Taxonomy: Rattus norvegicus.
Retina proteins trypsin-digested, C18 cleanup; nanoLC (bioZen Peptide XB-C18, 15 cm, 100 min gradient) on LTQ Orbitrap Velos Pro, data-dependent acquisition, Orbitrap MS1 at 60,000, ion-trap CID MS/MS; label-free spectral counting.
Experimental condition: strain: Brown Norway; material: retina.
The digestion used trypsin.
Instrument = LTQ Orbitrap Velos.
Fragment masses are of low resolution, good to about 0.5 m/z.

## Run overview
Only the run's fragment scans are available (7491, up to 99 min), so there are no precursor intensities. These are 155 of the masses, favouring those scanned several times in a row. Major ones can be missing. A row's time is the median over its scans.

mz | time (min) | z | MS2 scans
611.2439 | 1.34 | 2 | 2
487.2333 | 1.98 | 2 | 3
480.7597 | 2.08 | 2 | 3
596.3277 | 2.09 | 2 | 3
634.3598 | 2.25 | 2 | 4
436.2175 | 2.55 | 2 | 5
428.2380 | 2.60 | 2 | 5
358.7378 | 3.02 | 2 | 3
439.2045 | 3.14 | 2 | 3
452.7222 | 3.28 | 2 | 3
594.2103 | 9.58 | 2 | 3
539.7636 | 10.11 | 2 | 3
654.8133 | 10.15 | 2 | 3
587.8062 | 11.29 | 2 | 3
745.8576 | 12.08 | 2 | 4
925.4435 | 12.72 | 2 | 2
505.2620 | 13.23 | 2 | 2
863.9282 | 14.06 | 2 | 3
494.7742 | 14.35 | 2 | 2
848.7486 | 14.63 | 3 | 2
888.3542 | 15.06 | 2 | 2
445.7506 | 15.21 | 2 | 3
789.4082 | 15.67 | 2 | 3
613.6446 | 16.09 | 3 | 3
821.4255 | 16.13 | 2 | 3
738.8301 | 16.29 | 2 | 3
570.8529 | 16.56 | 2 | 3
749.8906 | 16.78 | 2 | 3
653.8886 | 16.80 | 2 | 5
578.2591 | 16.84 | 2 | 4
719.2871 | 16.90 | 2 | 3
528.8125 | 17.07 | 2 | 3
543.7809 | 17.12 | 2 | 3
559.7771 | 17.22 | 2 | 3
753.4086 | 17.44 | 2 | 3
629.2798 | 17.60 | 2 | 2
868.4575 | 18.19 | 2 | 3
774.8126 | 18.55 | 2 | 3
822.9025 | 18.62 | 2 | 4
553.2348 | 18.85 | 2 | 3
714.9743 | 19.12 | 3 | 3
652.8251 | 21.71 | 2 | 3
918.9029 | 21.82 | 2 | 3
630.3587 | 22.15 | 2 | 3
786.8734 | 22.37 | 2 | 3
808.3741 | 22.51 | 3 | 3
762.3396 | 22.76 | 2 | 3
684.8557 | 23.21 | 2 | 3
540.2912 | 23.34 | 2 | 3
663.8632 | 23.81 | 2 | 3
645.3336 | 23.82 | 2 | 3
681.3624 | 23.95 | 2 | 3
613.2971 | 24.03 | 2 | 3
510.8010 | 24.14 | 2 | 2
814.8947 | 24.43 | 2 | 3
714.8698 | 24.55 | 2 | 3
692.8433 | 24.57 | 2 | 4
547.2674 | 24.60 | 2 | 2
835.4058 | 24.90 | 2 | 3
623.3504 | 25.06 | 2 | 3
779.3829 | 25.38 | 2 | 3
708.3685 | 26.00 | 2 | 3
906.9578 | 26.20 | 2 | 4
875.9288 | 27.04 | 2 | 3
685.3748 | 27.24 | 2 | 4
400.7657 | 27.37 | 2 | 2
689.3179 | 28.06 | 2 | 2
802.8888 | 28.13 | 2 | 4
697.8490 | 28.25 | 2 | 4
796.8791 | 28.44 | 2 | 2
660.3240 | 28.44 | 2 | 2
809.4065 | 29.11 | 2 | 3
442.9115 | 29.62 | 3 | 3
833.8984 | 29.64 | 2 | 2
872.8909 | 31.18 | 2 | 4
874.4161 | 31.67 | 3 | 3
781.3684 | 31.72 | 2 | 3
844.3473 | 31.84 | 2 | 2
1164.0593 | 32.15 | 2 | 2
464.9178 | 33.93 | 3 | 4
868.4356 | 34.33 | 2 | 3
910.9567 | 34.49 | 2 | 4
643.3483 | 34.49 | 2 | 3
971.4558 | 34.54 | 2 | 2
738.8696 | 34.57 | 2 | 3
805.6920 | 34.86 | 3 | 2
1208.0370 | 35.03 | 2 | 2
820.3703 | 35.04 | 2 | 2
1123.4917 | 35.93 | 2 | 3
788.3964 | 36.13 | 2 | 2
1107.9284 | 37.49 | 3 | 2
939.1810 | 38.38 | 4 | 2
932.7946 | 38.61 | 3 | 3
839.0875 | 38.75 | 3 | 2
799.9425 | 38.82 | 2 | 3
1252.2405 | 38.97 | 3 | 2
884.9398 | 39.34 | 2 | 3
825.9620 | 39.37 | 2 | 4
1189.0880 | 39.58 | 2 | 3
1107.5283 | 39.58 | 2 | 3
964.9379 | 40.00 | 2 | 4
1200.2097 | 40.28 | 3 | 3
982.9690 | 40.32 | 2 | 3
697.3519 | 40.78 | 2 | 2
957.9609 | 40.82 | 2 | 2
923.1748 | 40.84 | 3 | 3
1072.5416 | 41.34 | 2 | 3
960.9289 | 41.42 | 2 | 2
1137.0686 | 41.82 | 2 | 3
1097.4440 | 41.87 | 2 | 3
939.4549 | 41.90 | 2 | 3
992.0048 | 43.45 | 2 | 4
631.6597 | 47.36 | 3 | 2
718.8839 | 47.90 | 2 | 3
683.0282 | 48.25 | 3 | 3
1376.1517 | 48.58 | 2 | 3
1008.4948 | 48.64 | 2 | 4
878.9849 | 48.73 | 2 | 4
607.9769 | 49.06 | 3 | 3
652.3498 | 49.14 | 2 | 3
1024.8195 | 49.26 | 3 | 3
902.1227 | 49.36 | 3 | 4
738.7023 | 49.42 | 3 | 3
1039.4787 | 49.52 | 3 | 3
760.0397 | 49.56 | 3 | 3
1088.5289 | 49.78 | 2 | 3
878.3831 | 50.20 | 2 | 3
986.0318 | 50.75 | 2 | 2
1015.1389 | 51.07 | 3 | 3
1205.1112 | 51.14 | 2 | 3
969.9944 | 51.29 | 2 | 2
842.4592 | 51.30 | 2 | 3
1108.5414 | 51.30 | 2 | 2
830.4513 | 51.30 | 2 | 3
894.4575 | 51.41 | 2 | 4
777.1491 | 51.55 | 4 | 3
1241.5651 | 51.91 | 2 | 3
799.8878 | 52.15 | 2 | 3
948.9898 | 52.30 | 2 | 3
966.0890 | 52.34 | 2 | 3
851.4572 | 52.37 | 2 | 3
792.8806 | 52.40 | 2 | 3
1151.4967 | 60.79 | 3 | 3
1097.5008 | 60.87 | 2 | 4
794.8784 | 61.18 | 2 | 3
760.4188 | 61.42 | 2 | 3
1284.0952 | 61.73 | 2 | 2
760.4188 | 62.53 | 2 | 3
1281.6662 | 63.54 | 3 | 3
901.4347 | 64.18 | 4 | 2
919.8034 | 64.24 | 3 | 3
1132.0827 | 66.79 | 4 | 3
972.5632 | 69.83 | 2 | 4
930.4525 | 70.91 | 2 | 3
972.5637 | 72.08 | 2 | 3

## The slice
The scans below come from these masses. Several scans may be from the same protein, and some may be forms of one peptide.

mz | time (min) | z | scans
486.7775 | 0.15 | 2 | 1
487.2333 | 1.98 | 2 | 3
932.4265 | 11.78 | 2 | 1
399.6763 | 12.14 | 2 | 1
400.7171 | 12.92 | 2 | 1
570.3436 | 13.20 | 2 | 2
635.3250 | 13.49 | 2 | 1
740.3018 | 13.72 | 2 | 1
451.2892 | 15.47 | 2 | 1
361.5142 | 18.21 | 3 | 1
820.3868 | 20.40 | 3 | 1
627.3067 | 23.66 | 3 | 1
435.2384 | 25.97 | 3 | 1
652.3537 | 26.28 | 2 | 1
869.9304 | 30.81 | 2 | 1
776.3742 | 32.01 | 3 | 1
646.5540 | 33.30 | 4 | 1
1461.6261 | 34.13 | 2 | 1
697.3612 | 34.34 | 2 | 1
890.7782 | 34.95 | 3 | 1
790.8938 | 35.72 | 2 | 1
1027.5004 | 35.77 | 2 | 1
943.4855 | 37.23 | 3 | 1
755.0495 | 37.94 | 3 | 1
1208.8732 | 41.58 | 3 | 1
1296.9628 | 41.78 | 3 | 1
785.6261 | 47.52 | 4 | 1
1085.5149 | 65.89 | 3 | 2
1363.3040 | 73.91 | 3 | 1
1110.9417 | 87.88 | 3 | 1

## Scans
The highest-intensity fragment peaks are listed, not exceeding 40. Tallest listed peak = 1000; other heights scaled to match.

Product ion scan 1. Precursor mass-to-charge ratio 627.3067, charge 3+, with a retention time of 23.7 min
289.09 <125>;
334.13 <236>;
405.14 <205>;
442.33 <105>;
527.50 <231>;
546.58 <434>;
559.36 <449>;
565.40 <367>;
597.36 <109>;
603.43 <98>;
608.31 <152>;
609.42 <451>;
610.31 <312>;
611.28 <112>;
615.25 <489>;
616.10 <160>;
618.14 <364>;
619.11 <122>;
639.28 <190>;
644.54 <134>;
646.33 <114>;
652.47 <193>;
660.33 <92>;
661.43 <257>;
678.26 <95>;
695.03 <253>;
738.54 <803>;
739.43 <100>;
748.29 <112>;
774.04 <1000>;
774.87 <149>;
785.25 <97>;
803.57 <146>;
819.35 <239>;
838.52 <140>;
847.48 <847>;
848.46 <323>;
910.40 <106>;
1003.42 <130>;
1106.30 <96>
Annotated peaks:
334.13 b3
405.14 b4
527.50 y10-H2O++
546.58 b11++
559.36 y5
565.40 y16+++
644.54 y12++
660.33 y6
661.43 b13++
695.03 y13++
738.54 y14++
774.04 y15++
847.48 y16++
Possible sequences:
#1 DAFASTSEGPEKTPVSTR, probability 90%

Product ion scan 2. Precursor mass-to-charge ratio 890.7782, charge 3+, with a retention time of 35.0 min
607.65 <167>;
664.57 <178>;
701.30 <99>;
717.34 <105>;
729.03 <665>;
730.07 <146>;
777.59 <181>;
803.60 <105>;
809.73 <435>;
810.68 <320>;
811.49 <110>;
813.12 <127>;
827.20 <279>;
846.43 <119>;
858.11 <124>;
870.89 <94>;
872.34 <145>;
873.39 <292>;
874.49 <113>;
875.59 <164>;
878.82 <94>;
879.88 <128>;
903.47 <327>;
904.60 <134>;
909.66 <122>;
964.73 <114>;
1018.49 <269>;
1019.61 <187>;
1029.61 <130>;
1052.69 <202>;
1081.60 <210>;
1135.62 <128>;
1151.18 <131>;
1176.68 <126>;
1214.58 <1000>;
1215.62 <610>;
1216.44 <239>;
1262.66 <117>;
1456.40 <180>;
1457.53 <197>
Annotated peaks:
607.65 y12++ or b11++
664.57 b12++
717.34 y7
729.03 y14++ or b13++
777.59 b14++
827.20 b15++
846.43 y8
875.59 b16-H2O++
903.47 y9
904.60 y9 iso1
1018.49 y10
1019.61 y10 iso1
1029.61 y20++
1151.18 y22++
1214.58 y12 or b11
1262.66 b24++
Possible sequences:
#1 LQKQDGDRDSALEPVN[Deamidated]GEVTDAALK, probability 85%

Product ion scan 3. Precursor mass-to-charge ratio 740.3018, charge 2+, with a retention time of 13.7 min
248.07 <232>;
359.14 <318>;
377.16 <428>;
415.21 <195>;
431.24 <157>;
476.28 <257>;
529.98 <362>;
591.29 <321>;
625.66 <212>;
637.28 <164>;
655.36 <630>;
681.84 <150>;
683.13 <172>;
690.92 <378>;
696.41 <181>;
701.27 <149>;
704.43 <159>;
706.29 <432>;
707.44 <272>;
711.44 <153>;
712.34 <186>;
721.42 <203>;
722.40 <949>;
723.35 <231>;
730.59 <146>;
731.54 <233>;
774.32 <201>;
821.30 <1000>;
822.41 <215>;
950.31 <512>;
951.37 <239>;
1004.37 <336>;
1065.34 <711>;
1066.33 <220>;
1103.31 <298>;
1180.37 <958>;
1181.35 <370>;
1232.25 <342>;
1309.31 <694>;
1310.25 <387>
Annotated peaks:
248.07 y2
359.14 y3-H2O
377.16 y3
415.21 b4
476.28 y4
591.29 y5
655.36 y11++
681.84 y12-H2O++
690.92 y12++
706.29 y6
731.54 prec-H2O++
774.32 b7
821.30 y7
822.41 y7 iso1
950.31 y8
951.37 y8 iso1
1004.37 b9
1065.34 y9
1066.33 y9 iso1
1103.31 b10
1180.37 y10
1181.35 y10 iso1
1232.25 b11
1309.31 y11
1310.25 y11 iso1
Possible sequences:
#1 VAEDDEDDDVETK, probability 99%

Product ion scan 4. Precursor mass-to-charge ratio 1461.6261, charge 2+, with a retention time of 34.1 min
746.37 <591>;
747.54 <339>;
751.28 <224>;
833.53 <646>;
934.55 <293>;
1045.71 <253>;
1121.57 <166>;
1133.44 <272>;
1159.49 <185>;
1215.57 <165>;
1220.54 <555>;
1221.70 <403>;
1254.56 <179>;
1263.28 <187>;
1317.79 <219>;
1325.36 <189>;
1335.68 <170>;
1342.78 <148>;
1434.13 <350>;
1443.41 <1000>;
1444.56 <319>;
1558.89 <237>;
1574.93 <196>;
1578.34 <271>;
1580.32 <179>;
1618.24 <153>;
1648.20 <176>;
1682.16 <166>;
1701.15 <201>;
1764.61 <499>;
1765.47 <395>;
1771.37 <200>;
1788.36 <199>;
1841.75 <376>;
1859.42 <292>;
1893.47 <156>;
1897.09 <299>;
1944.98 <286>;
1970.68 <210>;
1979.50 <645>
Annotated peaks:
746.37 y7
747.54 y7 iso1
751.28 b6-NH3
833.53 y8
934.55 y9
1133.44 y11
1215.57 y23++
1220.54 y12
1221.70 y12 iso1
1325.36 b12-H2O
1578.34 y15
1764.61 y17
1765.47 y17 iso1
1788.36 b16
1859.42 b17
1970.68 b18-NH3
1979.50 y19
Possible sequences:
#1 FQESEFSSSQGEDENSAQTSPMASVNK as its M+1 isotope, probability 90%

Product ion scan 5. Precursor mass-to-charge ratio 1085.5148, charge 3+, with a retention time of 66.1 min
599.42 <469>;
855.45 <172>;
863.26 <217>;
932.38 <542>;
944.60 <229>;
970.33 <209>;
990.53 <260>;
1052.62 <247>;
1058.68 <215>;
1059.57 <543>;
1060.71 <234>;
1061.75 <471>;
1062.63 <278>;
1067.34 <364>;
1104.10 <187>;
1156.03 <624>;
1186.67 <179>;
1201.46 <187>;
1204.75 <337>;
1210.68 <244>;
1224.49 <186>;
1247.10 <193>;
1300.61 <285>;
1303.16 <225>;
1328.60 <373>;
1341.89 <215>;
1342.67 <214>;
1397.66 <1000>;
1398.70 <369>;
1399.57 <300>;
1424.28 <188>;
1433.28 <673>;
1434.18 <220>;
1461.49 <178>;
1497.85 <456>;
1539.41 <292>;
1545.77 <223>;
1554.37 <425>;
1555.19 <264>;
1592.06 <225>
Annotated peaks:
599.42 y5
863.26 b16++
944.60 y8
990.53 b9
1059.57 y9
1060.71 y9 iso1
1156.03 b21++
1224.49 b11
1300.61 y11
1328.60 b24++
1545.77 b28-H2O++
Possible sequences:
#1 HGFETGDFVSFSEVQGMVQLN[Deamidated]GC[Carbamidomethyl]QPIEIK, probability 70%
#2 HGFETGDFVSFSEVQGMVQLNGC[Carbamidomethyl]QPIEIK as its M+1 isotope, probability 15%
Deamidation and a 13C precursor both add about 1 Da.

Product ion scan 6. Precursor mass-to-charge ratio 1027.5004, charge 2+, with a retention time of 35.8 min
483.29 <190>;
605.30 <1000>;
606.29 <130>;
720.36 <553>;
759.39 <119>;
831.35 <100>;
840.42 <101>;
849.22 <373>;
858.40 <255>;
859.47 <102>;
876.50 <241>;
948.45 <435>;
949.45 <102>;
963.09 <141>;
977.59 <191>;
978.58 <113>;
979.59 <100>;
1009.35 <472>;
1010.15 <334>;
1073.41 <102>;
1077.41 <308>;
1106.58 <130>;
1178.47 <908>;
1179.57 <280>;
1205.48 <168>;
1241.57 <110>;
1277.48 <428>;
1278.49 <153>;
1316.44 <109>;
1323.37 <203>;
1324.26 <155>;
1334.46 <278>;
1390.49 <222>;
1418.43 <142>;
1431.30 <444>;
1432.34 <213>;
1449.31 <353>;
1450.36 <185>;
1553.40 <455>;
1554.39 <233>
Annotated peaks:
483.29 b5-H2O
605.30 y7
606.29 y7 iso1
720.36 y8
759.39 b7-H2O
831.35 y9-H2O
849.22 y9
858.40 b8-H2O
859.47 b8-H2O iso1
876.50 b8
948.45 y10
963.09 y19++
977.59 b9
978.58 b9 iso1
1077.41 y11
1106.58 b10
1178.47 y12
1179.57 y12 iso1
1205.48 b11
1277.48 y13
1278.49 y13 iso1
1316.44 b12-H2O
1334.46 b12
1390.49 y14
1553.40 y15
1554.39 y15 iso1
Possible sequences:
#1 EKGADYLVTEVEN[Deamidated]GGSLGSK, probability 95%

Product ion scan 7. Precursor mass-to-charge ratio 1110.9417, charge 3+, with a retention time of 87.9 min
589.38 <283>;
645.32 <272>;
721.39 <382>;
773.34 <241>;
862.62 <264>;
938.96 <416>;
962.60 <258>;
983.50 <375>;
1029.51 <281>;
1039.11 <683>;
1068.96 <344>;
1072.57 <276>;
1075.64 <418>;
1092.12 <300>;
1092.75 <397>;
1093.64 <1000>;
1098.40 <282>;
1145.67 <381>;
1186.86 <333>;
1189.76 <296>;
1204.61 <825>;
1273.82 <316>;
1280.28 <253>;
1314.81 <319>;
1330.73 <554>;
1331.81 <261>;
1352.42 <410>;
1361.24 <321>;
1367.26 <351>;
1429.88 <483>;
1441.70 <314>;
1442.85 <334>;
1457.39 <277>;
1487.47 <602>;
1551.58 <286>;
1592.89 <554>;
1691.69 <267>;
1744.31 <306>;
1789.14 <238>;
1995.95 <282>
Annotated peaks:
589.38 y5
773.34 y7
1029.51 b20++ or a10
1072.57 y19-H2O++ or y19-NH3++
1093.64 b21++
1145.67 y9
1186.86 b22++
1273.82 y10
1330.73 y11
1331.81 y11 iso1
1429.88 y12
1441.70 b14
1442.85 b14 iso1
1592.89 b29++
1789.14 b17
Possible sequences:
#1 ILALFAPEDSLTAVALYLVGQWWAIDDLVK, probability 90%

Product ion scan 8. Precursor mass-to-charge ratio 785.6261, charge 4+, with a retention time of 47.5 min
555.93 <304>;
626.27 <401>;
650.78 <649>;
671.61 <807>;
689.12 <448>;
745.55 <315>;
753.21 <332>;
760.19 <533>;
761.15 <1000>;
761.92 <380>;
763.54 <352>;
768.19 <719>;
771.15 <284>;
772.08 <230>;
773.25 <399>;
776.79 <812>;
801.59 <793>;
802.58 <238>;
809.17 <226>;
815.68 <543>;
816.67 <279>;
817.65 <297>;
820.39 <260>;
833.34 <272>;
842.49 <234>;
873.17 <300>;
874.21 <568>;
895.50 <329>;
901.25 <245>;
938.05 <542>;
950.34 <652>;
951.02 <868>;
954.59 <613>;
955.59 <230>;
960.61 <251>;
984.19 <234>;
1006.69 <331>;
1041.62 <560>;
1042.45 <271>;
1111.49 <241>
Annotated peaks:
626.27 y4
671.61 y16+++
760.19 y12++
763.54 y5
815.68 y20+++
820.39 y6
842.49 b6-NH3
938.05 y15++
950.34 y23+++
1006.69 y16++
1111.49 b9-NH3 or b18++
Possible sequences:
#1 QYFEKYPGDHELLWEVEGVGHWHQR, probability 99%

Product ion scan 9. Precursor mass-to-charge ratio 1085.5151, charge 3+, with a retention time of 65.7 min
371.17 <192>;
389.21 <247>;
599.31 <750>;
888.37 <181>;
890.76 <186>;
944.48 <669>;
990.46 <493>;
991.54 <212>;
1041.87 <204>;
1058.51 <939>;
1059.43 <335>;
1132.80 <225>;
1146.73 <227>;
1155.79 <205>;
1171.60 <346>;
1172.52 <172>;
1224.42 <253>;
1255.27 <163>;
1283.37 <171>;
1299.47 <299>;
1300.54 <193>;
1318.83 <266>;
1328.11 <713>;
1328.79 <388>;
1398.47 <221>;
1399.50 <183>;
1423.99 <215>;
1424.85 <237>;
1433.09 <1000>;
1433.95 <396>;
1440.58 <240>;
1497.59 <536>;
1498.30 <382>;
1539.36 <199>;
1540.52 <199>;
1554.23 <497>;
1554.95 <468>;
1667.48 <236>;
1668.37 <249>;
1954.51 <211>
Annotated peaks:
371.17 y3-H2O
389.21 y3
599.31 y5
944.48 y8
990.46 b9
991.54 b9 iso1
1041.87 b19++
1058.51 y9
1059.43 y9 iso1
1132.80 y20++
1146.73 b21-H2O++
1155.79 b21++
1171.60 y10
1172.52 y10 iso1
1224.42 b11
1255.27 b23-H2O++ or y22++
1299.47 y11
1300.54 y11 iso1
1328.11 b24++
1433.09 b26++
1440.58 b13
1497.59 b27++
1554.23 b28++
Possible sequences:
#1 HGFETGDFVSFSEVQGMVQLNGC[Carbamidomethyl]QPIEIK as its M+1 isotope, probability 99%

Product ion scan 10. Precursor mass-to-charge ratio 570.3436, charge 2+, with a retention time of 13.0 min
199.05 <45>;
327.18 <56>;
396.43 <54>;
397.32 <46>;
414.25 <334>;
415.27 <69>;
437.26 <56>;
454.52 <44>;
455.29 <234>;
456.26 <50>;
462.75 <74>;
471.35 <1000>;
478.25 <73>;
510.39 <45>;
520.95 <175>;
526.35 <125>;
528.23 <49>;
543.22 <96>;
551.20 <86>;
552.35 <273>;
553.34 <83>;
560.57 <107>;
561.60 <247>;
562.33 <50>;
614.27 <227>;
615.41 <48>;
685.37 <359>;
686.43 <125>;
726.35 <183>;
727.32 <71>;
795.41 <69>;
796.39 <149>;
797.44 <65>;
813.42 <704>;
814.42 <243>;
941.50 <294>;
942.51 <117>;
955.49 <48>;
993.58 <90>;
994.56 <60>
Annotated peaks:
199.05 b2
327.18 b3
414.25 y4
415.27 y4 iso1
437.26 b4-H2O
455.29 b4
456.26 b4 iso1
471.35 y9++
520.95 y10++
526.35 b5
543.22 y5
561.60 prec-H2O++
614.27 y6
615.41 y6 iso1
685.37 y7
686.43 y7 iso1
726.35 b7
727.32 b7 iso1
795.41 y8-H2O
796.39 y8-NH3
797.44 y8-NH3 iso1
813.42 y8
814.42 y8 iso1
941.50 y9
942.51 y9 iso1
993.58 b10
994.56 b10 iso1
Possible sequences:
#1 VVKQAAEGPLK, probability 99%

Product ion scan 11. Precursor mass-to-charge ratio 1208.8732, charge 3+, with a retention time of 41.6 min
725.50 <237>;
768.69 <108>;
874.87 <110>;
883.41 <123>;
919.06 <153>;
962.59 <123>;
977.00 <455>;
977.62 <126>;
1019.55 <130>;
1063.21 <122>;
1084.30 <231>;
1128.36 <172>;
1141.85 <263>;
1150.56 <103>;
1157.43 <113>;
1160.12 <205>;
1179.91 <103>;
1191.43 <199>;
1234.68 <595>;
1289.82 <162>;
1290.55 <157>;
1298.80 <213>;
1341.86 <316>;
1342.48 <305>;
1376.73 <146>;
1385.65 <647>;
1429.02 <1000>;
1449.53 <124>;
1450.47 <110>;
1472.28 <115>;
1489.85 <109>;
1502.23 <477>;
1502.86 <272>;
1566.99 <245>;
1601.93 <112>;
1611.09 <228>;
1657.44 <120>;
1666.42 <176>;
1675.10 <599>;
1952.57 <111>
Annotated peaks:
725.50 y13++
883.41 y16++
919.06 y17++
962.59 y18++
1019.55 y19++
1084.30 y20++
1141.85 y21++
1150.56 y10
1157.43 b10
1160.12 y32+++
1234.68 y23++
1289.82 y24-H2O++
1298.80 y24++
1341.86 y25++
1376.73 y26-H2O++
1385.65 y26++
1429.02 y27++
1449.53 y13
1450.47 y13 iso1
1502.23 y28++
1566.99 y29++
1601.93 y30-H2O++
1611.09 y30++
1666.42 y31-H2O++
1675.10 y31++
Possible sequences:
#1 FQESEFSSSQGEDENSAQTSPMASVNKIEYAAR, probability 99%

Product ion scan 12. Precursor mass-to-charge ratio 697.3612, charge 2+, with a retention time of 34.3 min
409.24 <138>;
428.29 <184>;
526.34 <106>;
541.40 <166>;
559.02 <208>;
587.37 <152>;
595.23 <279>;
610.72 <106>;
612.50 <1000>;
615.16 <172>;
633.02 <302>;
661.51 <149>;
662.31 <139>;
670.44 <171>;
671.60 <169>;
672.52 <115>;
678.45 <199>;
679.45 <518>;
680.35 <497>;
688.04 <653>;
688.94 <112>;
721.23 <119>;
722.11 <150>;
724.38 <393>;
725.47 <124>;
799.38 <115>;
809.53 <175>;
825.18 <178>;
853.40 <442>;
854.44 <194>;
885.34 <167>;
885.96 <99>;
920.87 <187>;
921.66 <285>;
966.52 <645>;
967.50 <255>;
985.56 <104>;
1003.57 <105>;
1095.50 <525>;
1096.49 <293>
Annotated peaks:
409.24 y3
428.29 b4
541.40 b5
595.23 y4
612.50 y9++
670.44 b6
688.04 prec-H2O++
724.38 y5
725.47 y5 iso1
799.38 b7
853.40 y6
854.44 y6 iso1
966.52 y7
985.56 b8
1095.50 y8
1096.49 y8 iso1
Possible sequences:
#1 AVKELEEWYAR, probability 99%

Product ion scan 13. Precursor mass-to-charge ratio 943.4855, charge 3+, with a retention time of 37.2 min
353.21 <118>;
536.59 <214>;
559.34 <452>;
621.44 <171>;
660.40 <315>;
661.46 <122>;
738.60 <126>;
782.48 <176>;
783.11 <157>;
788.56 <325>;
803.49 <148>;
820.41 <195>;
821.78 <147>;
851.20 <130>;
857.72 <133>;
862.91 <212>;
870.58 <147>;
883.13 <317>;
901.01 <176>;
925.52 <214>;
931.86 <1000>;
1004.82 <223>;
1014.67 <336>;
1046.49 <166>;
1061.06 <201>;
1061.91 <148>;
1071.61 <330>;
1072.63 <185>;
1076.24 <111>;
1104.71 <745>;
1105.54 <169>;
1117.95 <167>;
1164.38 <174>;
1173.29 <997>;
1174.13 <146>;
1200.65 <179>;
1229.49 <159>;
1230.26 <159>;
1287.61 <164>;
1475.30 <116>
Relative to scan 1, the neutral mass is about 948.54 Da heavier. Shared peaks include that scan's y5, y6 and y14++.
Annotated peaks:
353.21 b3-H2O
536.59 y10++
559.34 y5
621.44 b5
660.40 y6
661.46 y6 iso1
738.60 y14++
782.48 y22+++
788.56 y7
803.49 b7-H2O
820.41 y23+++
862.91 y24+++
870.58 b16-H2O++
883.13 y17++
1004.82 y19++
1014.67 y9
1061.06 y20++
1071.61 y10
1072.63 y10 iso1
1076.24 b20-H2O++
1104.71 y21++
1173.29 y22++
1200.65 y11
1229.49 y23++
1287.61 y12
Possible sequences:
#1 ELQIHSLKDAFASTSEGPEKTPVSTR, probability 99%

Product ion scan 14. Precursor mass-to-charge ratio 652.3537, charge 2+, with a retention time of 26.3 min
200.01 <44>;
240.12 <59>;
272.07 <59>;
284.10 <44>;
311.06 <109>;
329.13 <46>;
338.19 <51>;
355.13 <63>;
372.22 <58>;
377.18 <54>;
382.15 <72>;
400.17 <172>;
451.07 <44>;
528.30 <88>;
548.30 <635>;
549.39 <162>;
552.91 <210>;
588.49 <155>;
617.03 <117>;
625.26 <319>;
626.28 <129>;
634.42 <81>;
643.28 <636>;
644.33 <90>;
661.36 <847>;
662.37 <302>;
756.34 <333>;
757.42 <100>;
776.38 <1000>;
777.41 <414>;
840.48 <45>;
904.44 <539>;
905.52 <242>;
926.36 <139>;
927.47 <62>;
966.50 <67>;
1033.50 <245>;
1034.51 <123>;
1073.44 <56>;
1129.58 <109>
Annotated peaks:
200.01 b3
338.19 y2
372.22 a5
382.15 b5-H2O
400.17 b5
528.30 b6
548.30 y4
549.39 y4 iso1
552.91 y9++
588.49 y10++
617.03 y11++
625.26 b7-H2O
661.36 y5
662.37 y5 iso1
756.34 b8
757.42 b8 iso1
776.38 y6
777.41 y6 iso1
904.44 y7
905.52 y7 iso1
966.50 b10
1033.50 y8
1034.51 y8 iso1
1129.58 b11
Possible sequences:
#1 AGAAEKDLPLYR, probability 99%

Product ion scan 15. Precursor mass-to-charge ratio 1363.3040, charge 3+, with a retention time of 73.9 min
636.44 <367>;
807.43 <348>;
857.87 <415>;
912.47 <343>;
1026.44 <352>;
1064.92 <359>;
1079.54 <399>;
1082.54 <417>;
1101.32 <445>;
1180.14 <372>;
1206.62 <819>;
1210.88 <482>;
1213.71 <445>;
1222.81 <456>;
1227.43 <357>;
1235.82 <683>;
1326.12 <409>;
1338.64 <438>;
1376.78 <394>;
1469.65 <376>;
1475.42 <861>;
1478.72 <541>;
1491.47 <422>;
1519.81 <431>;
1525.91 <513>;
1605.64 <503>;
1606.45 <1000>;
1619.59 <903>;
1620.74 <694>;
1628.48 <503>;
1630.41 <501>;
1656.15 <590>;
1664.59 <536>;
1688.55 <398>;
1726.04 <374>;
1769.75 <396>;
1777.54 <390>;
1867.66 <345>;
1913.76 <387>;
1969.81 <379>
Annotated peaks:
807.43 y7
1082.54 y9
1206.62 b11
1213.71 y10
1475.42 y12
1491.47 y25++
1605.64 y27++
1606.45 y13
1619.59 b15
1620.74 b15 iso1
1769.75 y14
Possible sequences:
#1 AAFSC[Carbamidomethyl]DKVDIVAINDPFIDLNYMVYMFQYDSTHGK, probability 90%

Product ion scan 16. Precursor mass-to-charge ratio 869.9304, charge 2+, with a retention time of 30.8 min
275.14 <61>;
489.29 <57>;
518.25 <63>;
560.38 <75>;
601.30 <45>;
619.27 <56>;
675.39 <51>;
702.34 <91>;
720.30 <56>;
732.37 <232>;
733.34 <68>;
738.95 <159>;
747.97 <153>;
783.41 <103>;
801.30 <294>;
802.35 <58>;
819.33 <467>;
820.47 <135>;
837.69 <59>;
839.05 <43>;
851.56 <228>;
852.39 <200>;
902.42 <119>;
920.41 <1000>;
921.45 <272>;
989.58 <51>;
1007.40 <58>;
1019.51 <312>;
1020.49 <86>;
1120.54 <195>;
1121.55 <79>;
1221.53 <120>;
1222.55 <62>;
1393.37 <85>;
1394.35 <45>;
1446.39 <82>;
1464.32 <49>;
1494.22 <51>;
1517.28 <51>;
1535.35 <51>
Annotated peaks:
275.14 y3
489.29 y5
518.25 b5
560.38 y6
601.30 b6-H2O
619.27 b6
675.39 y7
702.34 b7-H2O
720.30 b7
732.37 y8
733.34 y8 iso1
738.95 y16-H2O++
747.97 y16++
801.30 b8-H2O or y9-H2O
819.33 b8 or y9
902.42 b9-H2O or y10-H2O
920.41 y10
921.45 y10 iso1
1007.40 b10
1019.51 y11
1020.49 y11 iso1
1120.54 y12
1121.55 y12 iso1
1221.53 y13
Possible sequences:
#1 MLTGDTTVTSGDATIAGK, probability 99%

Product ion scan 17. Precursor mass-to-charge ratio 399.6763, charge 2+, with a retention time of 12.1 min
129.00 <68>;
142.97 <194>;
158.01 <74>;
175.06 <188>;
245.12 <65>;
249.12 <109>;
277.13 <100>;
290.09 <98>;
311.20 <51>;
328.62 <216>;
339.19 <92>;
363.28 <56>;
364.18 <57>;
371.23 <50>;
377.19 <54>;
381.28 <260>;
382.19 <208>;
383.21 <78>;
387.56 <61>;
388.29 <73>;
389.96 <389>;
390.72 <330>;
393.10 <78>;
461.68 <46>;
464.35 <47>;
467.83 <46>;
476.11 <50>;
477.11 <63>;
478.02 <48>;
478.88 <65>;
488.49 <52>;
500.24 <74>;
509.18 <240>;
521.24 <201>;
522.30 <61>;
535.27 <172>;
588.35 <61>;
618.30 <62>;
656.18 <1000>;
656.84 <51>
Annotated peaks:
129.00 y1-H2O
142.97 b2
245.12 y2-NH3
290.09 b3
328.62 y5++
364.18 y6++
377.19 b4
509.18 y4
656.18 y5
Possible sequences:
#1 AAFSC[Carbamidomethyl]DK, probability 95%

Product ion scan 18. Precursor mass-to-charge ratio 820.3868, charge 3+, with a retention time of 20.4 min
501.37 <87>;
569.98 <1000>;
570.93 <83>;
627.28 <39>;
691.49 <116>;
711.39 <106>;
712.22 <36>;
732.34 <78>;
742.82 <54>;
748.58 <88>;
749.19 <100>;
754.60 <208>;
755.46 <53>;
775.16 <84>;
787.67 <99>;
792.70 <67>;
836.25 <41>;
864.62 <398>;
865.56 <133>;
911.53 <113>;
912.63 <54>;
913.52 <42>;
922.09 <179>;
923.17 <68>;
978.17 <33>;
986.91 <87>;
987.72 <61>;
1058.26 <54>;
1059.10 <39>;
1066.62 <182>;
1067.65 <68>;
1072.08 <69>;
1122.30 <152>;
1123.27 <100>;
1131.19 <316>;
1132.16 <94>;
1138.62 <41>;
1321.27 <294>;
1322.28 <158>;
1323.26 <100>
Annotated peaks:
501.37 y4
569.98 y10++
627.28 y11++
691.49 y12++
711.39 y19+++
732.34 b6
749.19 y13++
754.60 y20+++
775.16 b14++
787.67 y21+++
792.70 y14++
836.25 y15++
864.62 y16++
911.53 y8
912.63 y8 iso1
922.09 y17++
986.91 y18++
1066.62 y19++
1122.30 y20-H2O++
1131.19 y20++
1138.62 y10
Possible sequences:
#1 VVEC[Carbamidomethyl]EDGSSDKDARPALETQPR, probability 99%

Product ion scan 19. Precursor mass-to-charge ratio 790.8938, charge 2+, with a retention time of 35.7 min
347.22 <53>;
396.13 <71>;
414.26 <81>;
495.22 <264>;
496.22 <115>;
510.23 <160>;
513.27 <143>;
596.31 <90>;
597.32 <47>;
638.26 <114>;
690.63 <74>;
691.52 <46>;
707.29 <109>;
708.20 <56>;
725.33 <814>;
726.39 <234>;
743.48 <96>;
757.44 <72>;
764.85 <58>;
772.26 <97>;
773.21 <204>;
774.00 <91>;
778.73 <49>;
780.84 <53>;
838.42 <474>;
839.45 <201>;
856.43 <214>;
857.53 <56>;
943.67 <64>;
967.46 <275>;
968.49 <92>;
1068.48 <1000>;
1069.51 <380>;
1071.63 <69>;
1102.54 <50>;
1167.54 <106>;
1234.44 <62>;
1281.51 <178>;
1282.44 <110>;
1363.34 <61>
Annotated peaks:
347.22 y3
396.13 b4-H2O
414.26 b4
495.22 b5-H2O
510.23 y4
513.27 b5
596.31 b6-H2O
638.26 y5
707.29 y6-H2O
708.20 y6-H2O iso1
725.33 y6
726.39 y6 iso1
743.48 b7
838.42 y7
856.43 b8
857.53 b8 iso1
967.46 y8
968.49 y8 iso1
1068.48 y9
1069.51 y9 iso1
1071.63 b10
1167.54 y10
1234.44 b11
1281.51 y11
1282.44 y11 iso1
Possible sequences:
#1 EAVNVTEISQYEAK, probability 99%

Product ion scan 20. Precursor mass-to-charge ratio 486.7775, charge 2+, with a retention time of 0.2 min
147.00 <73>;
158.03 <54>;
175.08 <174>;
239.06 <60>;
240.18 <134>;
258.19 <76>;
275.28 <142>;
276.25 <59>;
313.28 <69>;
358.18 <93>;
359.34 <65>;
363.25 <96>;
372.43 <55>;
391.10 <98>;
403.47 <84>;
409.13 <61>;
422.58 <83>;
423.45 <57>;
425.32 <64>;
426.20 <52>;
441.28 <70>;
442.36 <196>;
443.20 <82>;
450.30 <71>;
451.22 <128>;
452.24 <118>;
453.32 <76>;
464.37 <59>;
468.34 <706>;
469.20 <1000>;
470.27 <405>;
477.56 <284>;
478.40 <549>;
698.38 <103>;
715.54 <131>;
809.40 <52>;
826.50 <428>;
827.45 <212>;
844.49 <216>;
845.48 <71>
Annotated peaks:
147.00 y1
240.18 b2-H2O
275.28 y2
358.18 y6++
425.32 b4-NH3
442.36 b4
477.56 prec-H2O++
698.38 b6
715.54 y6
809.40 b7-NH3
826.50 b7
844.49 y7
845.48 y7 iso1
Possible sequences:
#1 KEALQQKQ, probability 99%

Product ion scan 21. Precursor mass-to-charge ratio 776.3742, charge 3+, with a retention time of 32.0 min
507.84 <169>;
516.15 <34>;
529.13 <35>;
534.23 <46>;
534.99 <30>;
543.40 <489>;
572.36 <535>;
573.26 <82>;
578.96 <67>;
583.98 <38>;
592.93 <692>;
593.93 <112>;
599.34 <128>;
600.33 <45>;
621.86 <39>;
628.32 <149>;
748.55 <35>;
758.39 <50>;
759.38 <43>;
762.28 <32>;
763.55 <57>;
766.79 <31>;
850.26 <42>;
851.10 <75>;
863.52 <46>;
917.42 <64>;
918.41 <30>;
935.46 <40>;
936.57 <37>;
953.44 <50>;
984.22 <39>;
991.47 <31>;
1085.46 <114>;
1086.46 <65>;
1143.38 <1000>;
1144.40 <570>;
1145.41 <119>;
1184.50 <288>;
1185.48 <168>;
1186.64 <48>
Annotated peaks:
507.84 b10++
534.23 b11-H2O++
543.40 b11++
572.36 y10++
592.93 b12++
621.86 y11++
628.32 y6
850.26 b16++
917.42 y8
1085.46 b11
1086.46 b11 iso1
1143.38 y10
1144.40 y10 iso1
1184.50 b12
1185.48 b12 iso1
Possible sequences:
#1 RPVSGEYGPAAVPEC[Carbamidomethyl]EPGLGER, probability 90%

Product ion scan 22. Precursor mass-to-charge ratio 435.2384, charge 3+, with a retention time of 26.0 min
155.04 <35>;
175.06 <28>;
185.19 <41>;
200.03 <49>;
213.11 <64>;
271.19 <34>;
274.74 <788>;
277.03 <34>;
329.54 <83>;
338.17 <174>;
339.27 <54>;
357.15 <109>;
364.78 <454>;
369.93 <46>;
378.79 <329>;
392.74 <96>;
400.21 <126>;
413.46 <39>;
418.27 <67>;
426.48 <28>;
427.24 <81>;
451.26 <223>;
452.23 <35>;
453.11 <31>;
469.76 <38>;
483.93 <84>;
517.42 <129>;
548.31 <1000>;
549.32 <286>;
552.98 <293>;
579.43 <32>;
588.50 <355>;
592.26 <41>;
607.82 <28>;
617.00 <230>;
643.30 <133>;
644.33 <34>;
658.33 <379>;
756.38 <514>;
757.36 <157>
Same neutral mass as scan 14, at another charge and at about the same time. Recurring here: scan 14's b3, b5, b8, y2, y4, y9++, y10++ and y11++.
Annotated peaks:
175.06 y1
200.03 b3
271.19 b4
274.74 y4++
338.17 y2
378.79 b8++
392.74 y10+++
400.21 b5
418.27 b9-H2O++
427.24 b9++
451.26 y3
452.23 y3 iso1
483.93 b10++
517.42 y8++
548.31 y4
549.32 y4 iso1
552.98 y9++
579.43 y10-H2O++
588.50 y10++
607.82 y11-H2O++
617.00 y11++
643.30 b7
756.38 b8
757.36 b8 iso1
Possible sequences:
#1 AGAAEKDLPLYR, probability 99%

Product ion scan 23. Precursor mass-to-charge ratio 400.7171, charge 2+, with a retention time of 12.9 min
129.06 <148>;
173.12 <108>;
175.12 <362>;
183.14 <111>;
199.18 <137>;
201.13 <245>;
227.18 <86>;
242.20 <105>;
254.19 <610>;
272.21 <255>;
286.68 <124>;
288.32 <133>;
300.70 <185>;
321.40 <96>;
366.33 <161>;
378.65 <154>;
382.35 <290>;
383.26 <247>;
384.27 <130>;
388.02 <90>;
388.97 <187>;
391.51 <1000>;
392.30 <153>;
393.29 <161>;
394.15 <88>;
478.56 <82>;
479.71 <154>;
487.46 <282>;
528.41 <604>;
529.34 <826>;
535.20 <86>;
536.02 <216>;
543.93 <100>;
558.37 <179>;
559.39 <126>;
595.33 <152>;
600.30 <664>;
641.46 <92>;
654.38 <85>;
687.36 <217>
Annotated peaks:
173.12 a2
175.12 y1
183.14 b2-H2O
201.13 b2
254.19 b3-H2O
272.21 b3
300.70 y5++
391.51 prec-H2O++
529.34 y4
600.30 y5
687.36 y6
Possible sequences:
#1 ISAPQER, probability 70%

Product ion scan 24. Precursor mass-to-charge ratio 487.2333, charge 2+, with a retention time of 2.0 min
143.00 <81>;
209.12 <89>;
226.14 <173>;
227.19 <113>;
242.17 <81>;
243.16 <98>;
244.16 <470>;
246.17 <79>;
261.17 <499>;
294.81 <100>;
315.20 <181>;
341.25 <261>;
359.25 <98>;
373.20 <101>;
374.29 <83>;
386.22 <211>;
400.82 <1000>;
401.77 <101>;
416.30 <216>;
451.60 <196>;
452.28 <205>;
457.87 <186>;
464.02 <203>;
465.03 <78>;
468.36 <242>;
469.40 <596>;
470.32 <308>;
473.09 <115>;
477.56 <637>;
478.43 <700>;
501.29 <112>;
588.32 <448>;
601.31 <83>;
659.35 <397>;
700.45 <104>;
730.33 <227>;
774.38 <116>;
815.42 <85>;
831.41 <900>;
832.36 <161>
Annotated peaks:
143.00 b2
226.14 y2-H2O
244.16 y2
294.81 y5++
315.20 b4
373.20 y3
386.22 b5
416.30 y8++
473.09 b6
478.43 prec-H2O++
501.29 y4
588.32 y5
601.31 b7
659.35 y6
730.33 b8
774.38 y7
831.41 y8
832.36 y8 iso1
Possible sequences:
#1 AAGDASQEPK, probability 99%

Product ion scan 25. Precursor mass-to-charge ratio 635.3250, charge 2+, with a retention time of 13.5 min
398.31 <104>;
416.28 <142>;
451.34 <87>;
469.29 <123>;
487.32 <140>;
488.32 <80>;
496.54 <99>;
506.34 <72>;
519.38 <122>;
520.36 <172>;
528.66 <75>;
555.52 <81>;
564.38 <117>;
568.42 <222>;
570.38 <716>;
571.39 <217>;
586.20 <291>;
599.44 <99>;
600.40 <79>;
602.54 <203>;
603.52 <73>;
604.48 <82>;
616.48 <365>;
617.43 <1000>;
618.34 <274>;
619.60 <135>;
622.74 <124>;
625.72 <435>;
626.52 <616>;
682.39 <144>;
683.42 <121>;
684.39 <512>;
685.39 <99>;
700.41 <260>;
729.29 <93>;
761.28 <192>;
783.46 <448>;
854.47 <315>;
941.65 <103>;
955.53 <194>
Annotated peaks:
398.31 b5-H2O or y4-H2O
416.28 y4 or b5
469.29 b6-H2O
487.32 b6
528.66 y11++
564.38 y12++
568.42 b7-H2O
570.38 y6
571.39 y6 iso1
626.52 prec-H2O++
682.39 b8-H2O
684.39 y7
685.39 y7 iso1
700.41 b8
783.46 y8
854.47 y9
955.53 y10
Possible sequences:
#1 AAATTAVNPGPDGK, probability 99%

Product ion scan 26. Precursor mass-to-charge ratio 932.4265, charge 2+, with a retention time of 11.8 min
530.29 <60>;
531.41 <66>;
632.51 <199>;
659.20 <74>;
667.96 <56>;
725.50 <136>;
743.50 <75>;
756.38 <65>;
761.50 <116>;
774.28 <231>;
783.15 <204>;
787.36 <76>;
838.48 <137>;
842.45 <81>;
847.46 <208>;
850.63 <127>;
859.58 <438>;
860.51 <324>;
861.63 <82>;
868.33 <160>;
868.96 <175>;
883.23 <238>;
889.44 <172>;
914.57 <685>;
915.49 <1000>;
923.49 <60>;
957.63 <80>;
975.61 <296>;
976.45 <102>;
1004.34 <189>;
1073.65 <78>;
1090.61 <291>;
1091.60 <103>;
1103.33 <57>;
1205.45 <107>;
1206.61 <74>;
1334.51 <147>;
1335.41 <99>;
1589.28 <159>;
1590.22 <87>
Compared with scan 3, the neutral mass is about 384.25 Da heavier. The peaks in common include that scan's b7, b9 and b10. Moved by the same mass: that scan's y2 to 632.51 (y5 here), y3 to 761.50 (y6 here), y5 to 975.61 (y8 here), y6 to 1090.61 (y9 here), y7 to 1205.45 (y10 here).
Annotated peaks:
530.29 b5
531.41 y4
632.51 y5
659.20 b6
667.96 y11++
725.50 y12++
743.50 y6-H2O
756.38 b7-H2O
761.50 y6
774.28 b7
783.15 y13++
838.48 y14-H2O++
842.45 y7-H2O
847.46 y14++
859.58 b15++
883.23 y15++
889.44 b8
923.49 prec-H2O++
957.63 y8-H2O
975.61 y8
976.45 y8 iso1
1004.34 b9
1073.65 y9-NH3
1090.61 y9
1091.60 y9 iso1
1103.33 b10
1205.45 y10
1206.61 y10 iso1
1334.51 y11
1335.41 y11 iso1
Possible sequences:
#1 VAEDDEDDDVETKKQK, probability 99%

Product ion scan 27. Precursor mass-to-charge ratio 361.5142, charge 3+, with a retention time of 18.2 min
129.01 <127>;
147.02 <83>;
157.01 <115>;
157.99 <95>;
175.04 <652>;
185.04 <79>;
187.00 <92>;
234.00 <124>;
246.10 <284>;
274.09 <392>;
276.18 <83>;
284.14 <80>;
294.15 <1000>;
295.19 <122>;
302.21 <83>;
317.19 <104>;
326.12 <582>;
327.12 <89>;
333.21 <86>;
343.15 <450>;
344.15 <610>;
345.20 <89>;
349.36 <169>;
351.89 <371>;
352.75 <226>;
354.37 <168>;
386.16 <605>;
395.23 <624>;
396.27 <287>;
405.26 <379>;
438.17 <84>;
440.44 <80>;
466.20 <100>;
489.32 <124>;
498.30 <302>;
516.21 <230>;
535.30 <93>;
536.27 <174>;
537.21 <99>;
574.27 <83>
Annotated peaks:
147.02 y1
246.10 a2
274.09 b2
276.18 y2-H2O
284.14 y5++
294.15 y2
395.23 b8++
405.26 y8++
466.20 y4
498.30 y9++
516.21 b5
Possible sequences:
#1 SWKGGTGDFK, probability 99%

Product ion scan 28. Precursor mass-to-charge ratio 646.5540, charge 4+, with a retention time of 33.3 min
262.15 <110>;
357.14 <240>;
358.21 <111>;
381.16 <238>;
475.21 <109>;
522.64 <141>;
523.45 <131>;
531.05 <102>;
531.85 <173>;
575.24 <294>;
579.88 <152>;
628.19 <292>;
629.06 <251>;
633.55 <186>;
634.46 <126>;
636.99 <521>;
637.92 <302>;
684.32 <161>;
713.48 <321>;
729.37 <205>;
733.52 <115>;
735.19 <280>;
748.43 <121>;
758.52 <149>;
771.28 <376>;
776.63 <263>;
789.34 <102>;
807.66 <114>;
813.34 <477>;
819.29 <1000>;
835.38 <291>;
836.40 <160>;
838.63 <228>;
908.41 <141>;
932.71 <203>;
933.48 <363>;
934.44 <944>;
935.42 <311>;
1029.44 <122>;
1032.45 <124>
Annotated peaks:
381.16 y3
579.88 b9++
628.19 b5-H2O or b10++
684.32 y6
713.48 y12++
733.52 y18+++
735.19 b18+++
758.52 b12++
771.28 y7
776.63 y19+++
819.29 y20+++
838.63 b13++
908.41 y8
Possible sequences:
#1 KQEMERNEIPFLC[Carbamidomethyl]HSSTDYAK, probability 99%

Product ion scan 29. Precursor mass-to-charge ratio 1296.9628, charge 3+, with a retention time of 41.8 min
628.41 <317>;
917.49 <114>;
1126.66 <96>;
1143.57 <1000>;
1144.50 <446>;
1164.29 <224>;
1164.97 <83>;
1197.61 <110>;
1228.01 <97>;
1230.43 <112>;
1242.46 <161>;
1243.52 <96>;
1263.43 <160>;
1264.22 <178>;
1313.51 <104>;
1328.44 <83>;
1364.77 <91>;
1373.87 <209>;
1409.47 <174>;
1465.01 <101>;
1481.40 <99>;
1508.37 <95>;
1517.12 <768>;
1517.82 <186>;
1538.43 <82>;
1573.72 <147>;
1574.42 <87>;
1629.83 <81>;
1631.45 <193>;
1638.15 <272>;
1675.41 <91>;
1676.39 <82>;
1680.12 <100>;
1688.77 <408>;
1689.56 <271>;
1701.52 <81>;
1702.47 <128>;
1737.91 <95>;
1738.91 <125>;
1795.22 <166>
Against scan 21, the neutral mass is about 1561.77 Da heavier. Shared peaks include scan 21's y6, y8 and y10. Shifted by that mass, divided by the ion's charge: that scan's b12++ to 1373.87 (b26++ here), b16++ to 1631.45 (b30++ here).
Annotated peaks:
628.41 y6
917.49 y8
1143.57 y10
1144.50 y10 iso1
1164.29 y22++
1197.61 y33+++
1228.01 y23++
1230.43 y34+++
1328.44 y25++
1364.77 b26-H2O++
1373.87 b26++
1508.37 y28-H2O++
1517.12 y28++
1573.72 y29++
1631.45 b30++
1638.15 y30++
1680.12 b31++ or y31-H2O++
1688.77 y31++
1795.22 y33++
Possible sequences:
#1 EAVNVTEISQYEAKRPVSGEYGPAAVPEC[Carbamidomethyl]EPGLGER, probability 99%

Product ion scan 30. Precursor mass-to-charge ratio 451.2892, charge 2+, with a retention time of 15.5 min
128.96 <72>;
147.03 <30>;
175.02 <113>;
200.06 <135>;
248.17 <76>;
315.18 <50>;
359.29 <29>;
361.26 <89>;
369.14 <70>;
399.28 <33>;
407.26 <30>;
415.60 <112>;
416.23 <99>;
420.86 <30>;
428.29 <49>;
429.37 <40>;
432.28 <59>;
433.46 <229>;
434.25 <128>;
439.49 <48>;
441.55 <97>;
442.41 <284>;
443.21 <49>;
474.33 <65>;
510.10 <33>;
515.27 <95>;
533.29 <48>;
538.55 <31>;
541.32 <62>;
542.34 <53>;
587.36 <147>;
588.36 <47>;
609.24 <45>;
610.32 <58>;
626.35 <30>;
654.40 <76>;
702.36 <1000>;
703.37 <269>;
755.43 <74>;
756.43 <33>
Annotated peaks:
147.03 y1
200.06 b2
248.17 y2
315.18 b3
361.26 y3
416.23 y7++
428.29 b4
442.41 prec-H2O++
474.33 y4
541.32 b5
587.36 y5
588.36 y5 iso1
654.40 b6
702.36 y6
703.37 y6 iso1
755.43 b7
756.43 b7 iso1
Possible sequences:
#1 AKDLIITK, probability 99%

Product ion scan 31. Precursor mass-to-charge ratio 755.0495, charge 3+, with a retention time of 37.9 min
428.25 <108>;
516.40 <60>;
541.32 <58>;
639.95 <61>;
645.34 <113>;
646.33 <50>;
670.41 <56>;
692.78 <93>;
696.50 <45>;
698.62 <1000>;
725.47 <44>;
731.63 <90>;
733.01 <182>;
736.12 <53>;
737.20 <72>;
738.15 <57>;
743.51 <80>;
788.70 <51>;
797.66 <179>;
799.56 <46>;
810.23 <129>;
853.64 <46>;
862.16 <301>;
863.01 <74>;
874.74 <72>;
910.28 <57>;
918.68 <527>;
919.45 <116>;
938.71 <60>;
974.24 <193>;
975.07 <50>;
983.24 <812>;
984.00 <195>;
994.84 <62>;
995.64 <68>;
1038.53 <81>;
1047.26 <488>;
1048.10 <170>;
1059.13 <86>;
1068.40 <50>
Compared with scan 12, this peptide measures about 869.42 Da heavier. The peaks in common include that scan's b4, b5, b6 and b7. Moved by the same mass, divided by the ion's charge: scan 12's y9++ to 1047.26 (y16++ here).
Annotated peaks:
428.25 b4
516.40 y4
541.32 b5
639.95 y10++
645.34 y5
646.33 y5 iso1
670.41 b6
698.62 y16+++
731.63 y17+++
733.01 y11++
797.66 y12++
799.56 b7
810.23 b13++
862.16 y13++
918.68 y14++
938.71 b15++
974.24 y15-H2O++
983.24 y15++
1047.26 y16++
1059.13 b17++
Possible sequences:
#1 AVKELEEWYARQDEQLQK, probability 99%

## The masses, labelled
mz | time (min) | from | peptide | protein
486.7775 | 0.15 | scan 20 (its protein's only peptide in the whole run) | KEALQQKQ | Lsm2 (rests on one peptide)
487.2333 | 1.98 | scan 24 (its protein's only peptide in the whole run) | AAGDASQEPK | Hmgn5 (rests on one peptide)
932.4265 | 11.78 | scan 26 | VAEDDEDDDVETKKQK | Ptma
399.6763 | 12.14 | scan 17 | AAFSC[Carbamidomethyl]DK | Gapdh
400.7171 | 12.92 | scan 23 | ISAPQER (uncertain) | -
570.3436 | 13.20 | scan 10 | VVKQAAEGPLK | Gapdh
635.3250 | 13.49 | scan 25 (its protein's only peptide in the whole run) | AAATTAVNPGPDGK | Crybb1 (rests on one peptide)
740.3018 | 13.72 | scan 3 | VAEDDEDDDVETK | Ptma
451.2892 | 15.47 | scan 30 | AKDLIITK | Bcat1
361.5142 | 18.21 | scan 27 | SWKGGTGDFK | Bcat1
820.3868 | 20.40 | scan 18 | VVEC[Carbamidomethyl]EDGSSDKDARPALETQPR | Fam169a
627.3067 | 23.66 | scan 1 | DAFASTSEGPEKTPVSTR | Fam169a
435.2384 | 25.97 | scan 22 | AGAAEKDLPLYR | Eno2
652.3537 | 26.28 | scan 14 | AGAAEKDLPLYR | Eno2
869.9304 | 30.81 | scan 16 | MLTGDTTVTSGDATIAGK | Abca4
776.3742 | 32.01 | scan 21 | RPVSGEYGPAAVPEC[Carbamidomethyl]EPGLGER | Fam169a
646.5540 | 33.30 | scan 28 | KQEMERNEIPFLC[Carbamidomethyl]HSSTDYAK | Fam169a
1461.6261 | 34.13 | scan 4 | FQESEFSSSQGEDENSAQTSPMASVNK as its M+1 isotope | Fam169a
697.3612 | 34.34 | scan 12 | AVKELEEWYAR | Clta
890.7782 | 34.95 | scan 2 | LQKQDGDRDSALEPVN[Deamidated]GEVTDAALK | Fam169a
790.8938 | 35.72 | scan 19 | EAVNVTEISQYEAK | Fam169a
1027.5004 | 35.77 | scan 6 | EKGADYLVTEVEN[Deamidated]GGSLGSK | Pkm
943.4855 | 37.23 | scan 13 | ELQIHSLKDAFASTSEGPEKTPVSTR | Fam169a
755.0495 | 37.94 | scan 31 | AVKELEEWYARQDEQLQK | Clta
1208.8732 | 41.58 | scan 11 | FQESEFSSSQGEDENSAQTSPMASVNKIEYAAR | Fam169a
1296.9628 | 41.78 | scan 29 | EAVNVTEISQYEAKRPVSGEYGPAAVPEC[Carbamidomethyl]EPGLGER | Fam169a
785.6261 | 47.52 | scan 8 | QYFEKYPGDHELLWEVEGVGHWHQR | Fam169a
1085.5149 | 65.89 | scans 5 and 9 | HGFETGDFVSFSEVQGMVQLNGC[Carbamidomethyl]QPIEIK as its M+1 isotope | Uba1
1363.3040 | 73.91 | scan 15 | AAFSC[Carbamidomethyl]DKVDIVAINDPFIDLNYMVYMFQYDSTHGK | Gapdh
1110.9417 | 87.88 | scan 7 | ILALFAPEDSLTAVALYLVGQWWAIDDLVK | Fam169a

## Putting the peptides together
- Scans 1, 2, 4, 7, 8, 11, 13, 18, 19, 21, 28 and 29: 12 peptides of Family with sequence similarity 169, member A (Fam169a, A0A8I6G2A6). These scans cover residues 69-98, 129-149, 230-254, 264-299, 303-328, 343-375 and 392-438 of its 666 residues.
- Scans 3 and 26: 2 peptides of Prothymosin alpha (Ptma, P06302). These scans cover residues 91-106 of its 112 residues.
- Scans 10, 15 and 17: 3 peptides of Glyceraldehyde-3-phosphate dehydrogenase (Gapdh, P04797). These scans cover residues 19-53 and 259-269 of its 333 residues.
- Scans 12 and 31: 2 peptides of Clathrin light chain A (Clta, P08081). These scans cover residues 139-156 of its 248 residues.
- Scans 27 and 30: 2 peptides of Branched-chain-amino-acid aminotransferase, cytosolic (Bcat1, P54690). These scans cover residues 52-59 and 238-247 of its 411 residues.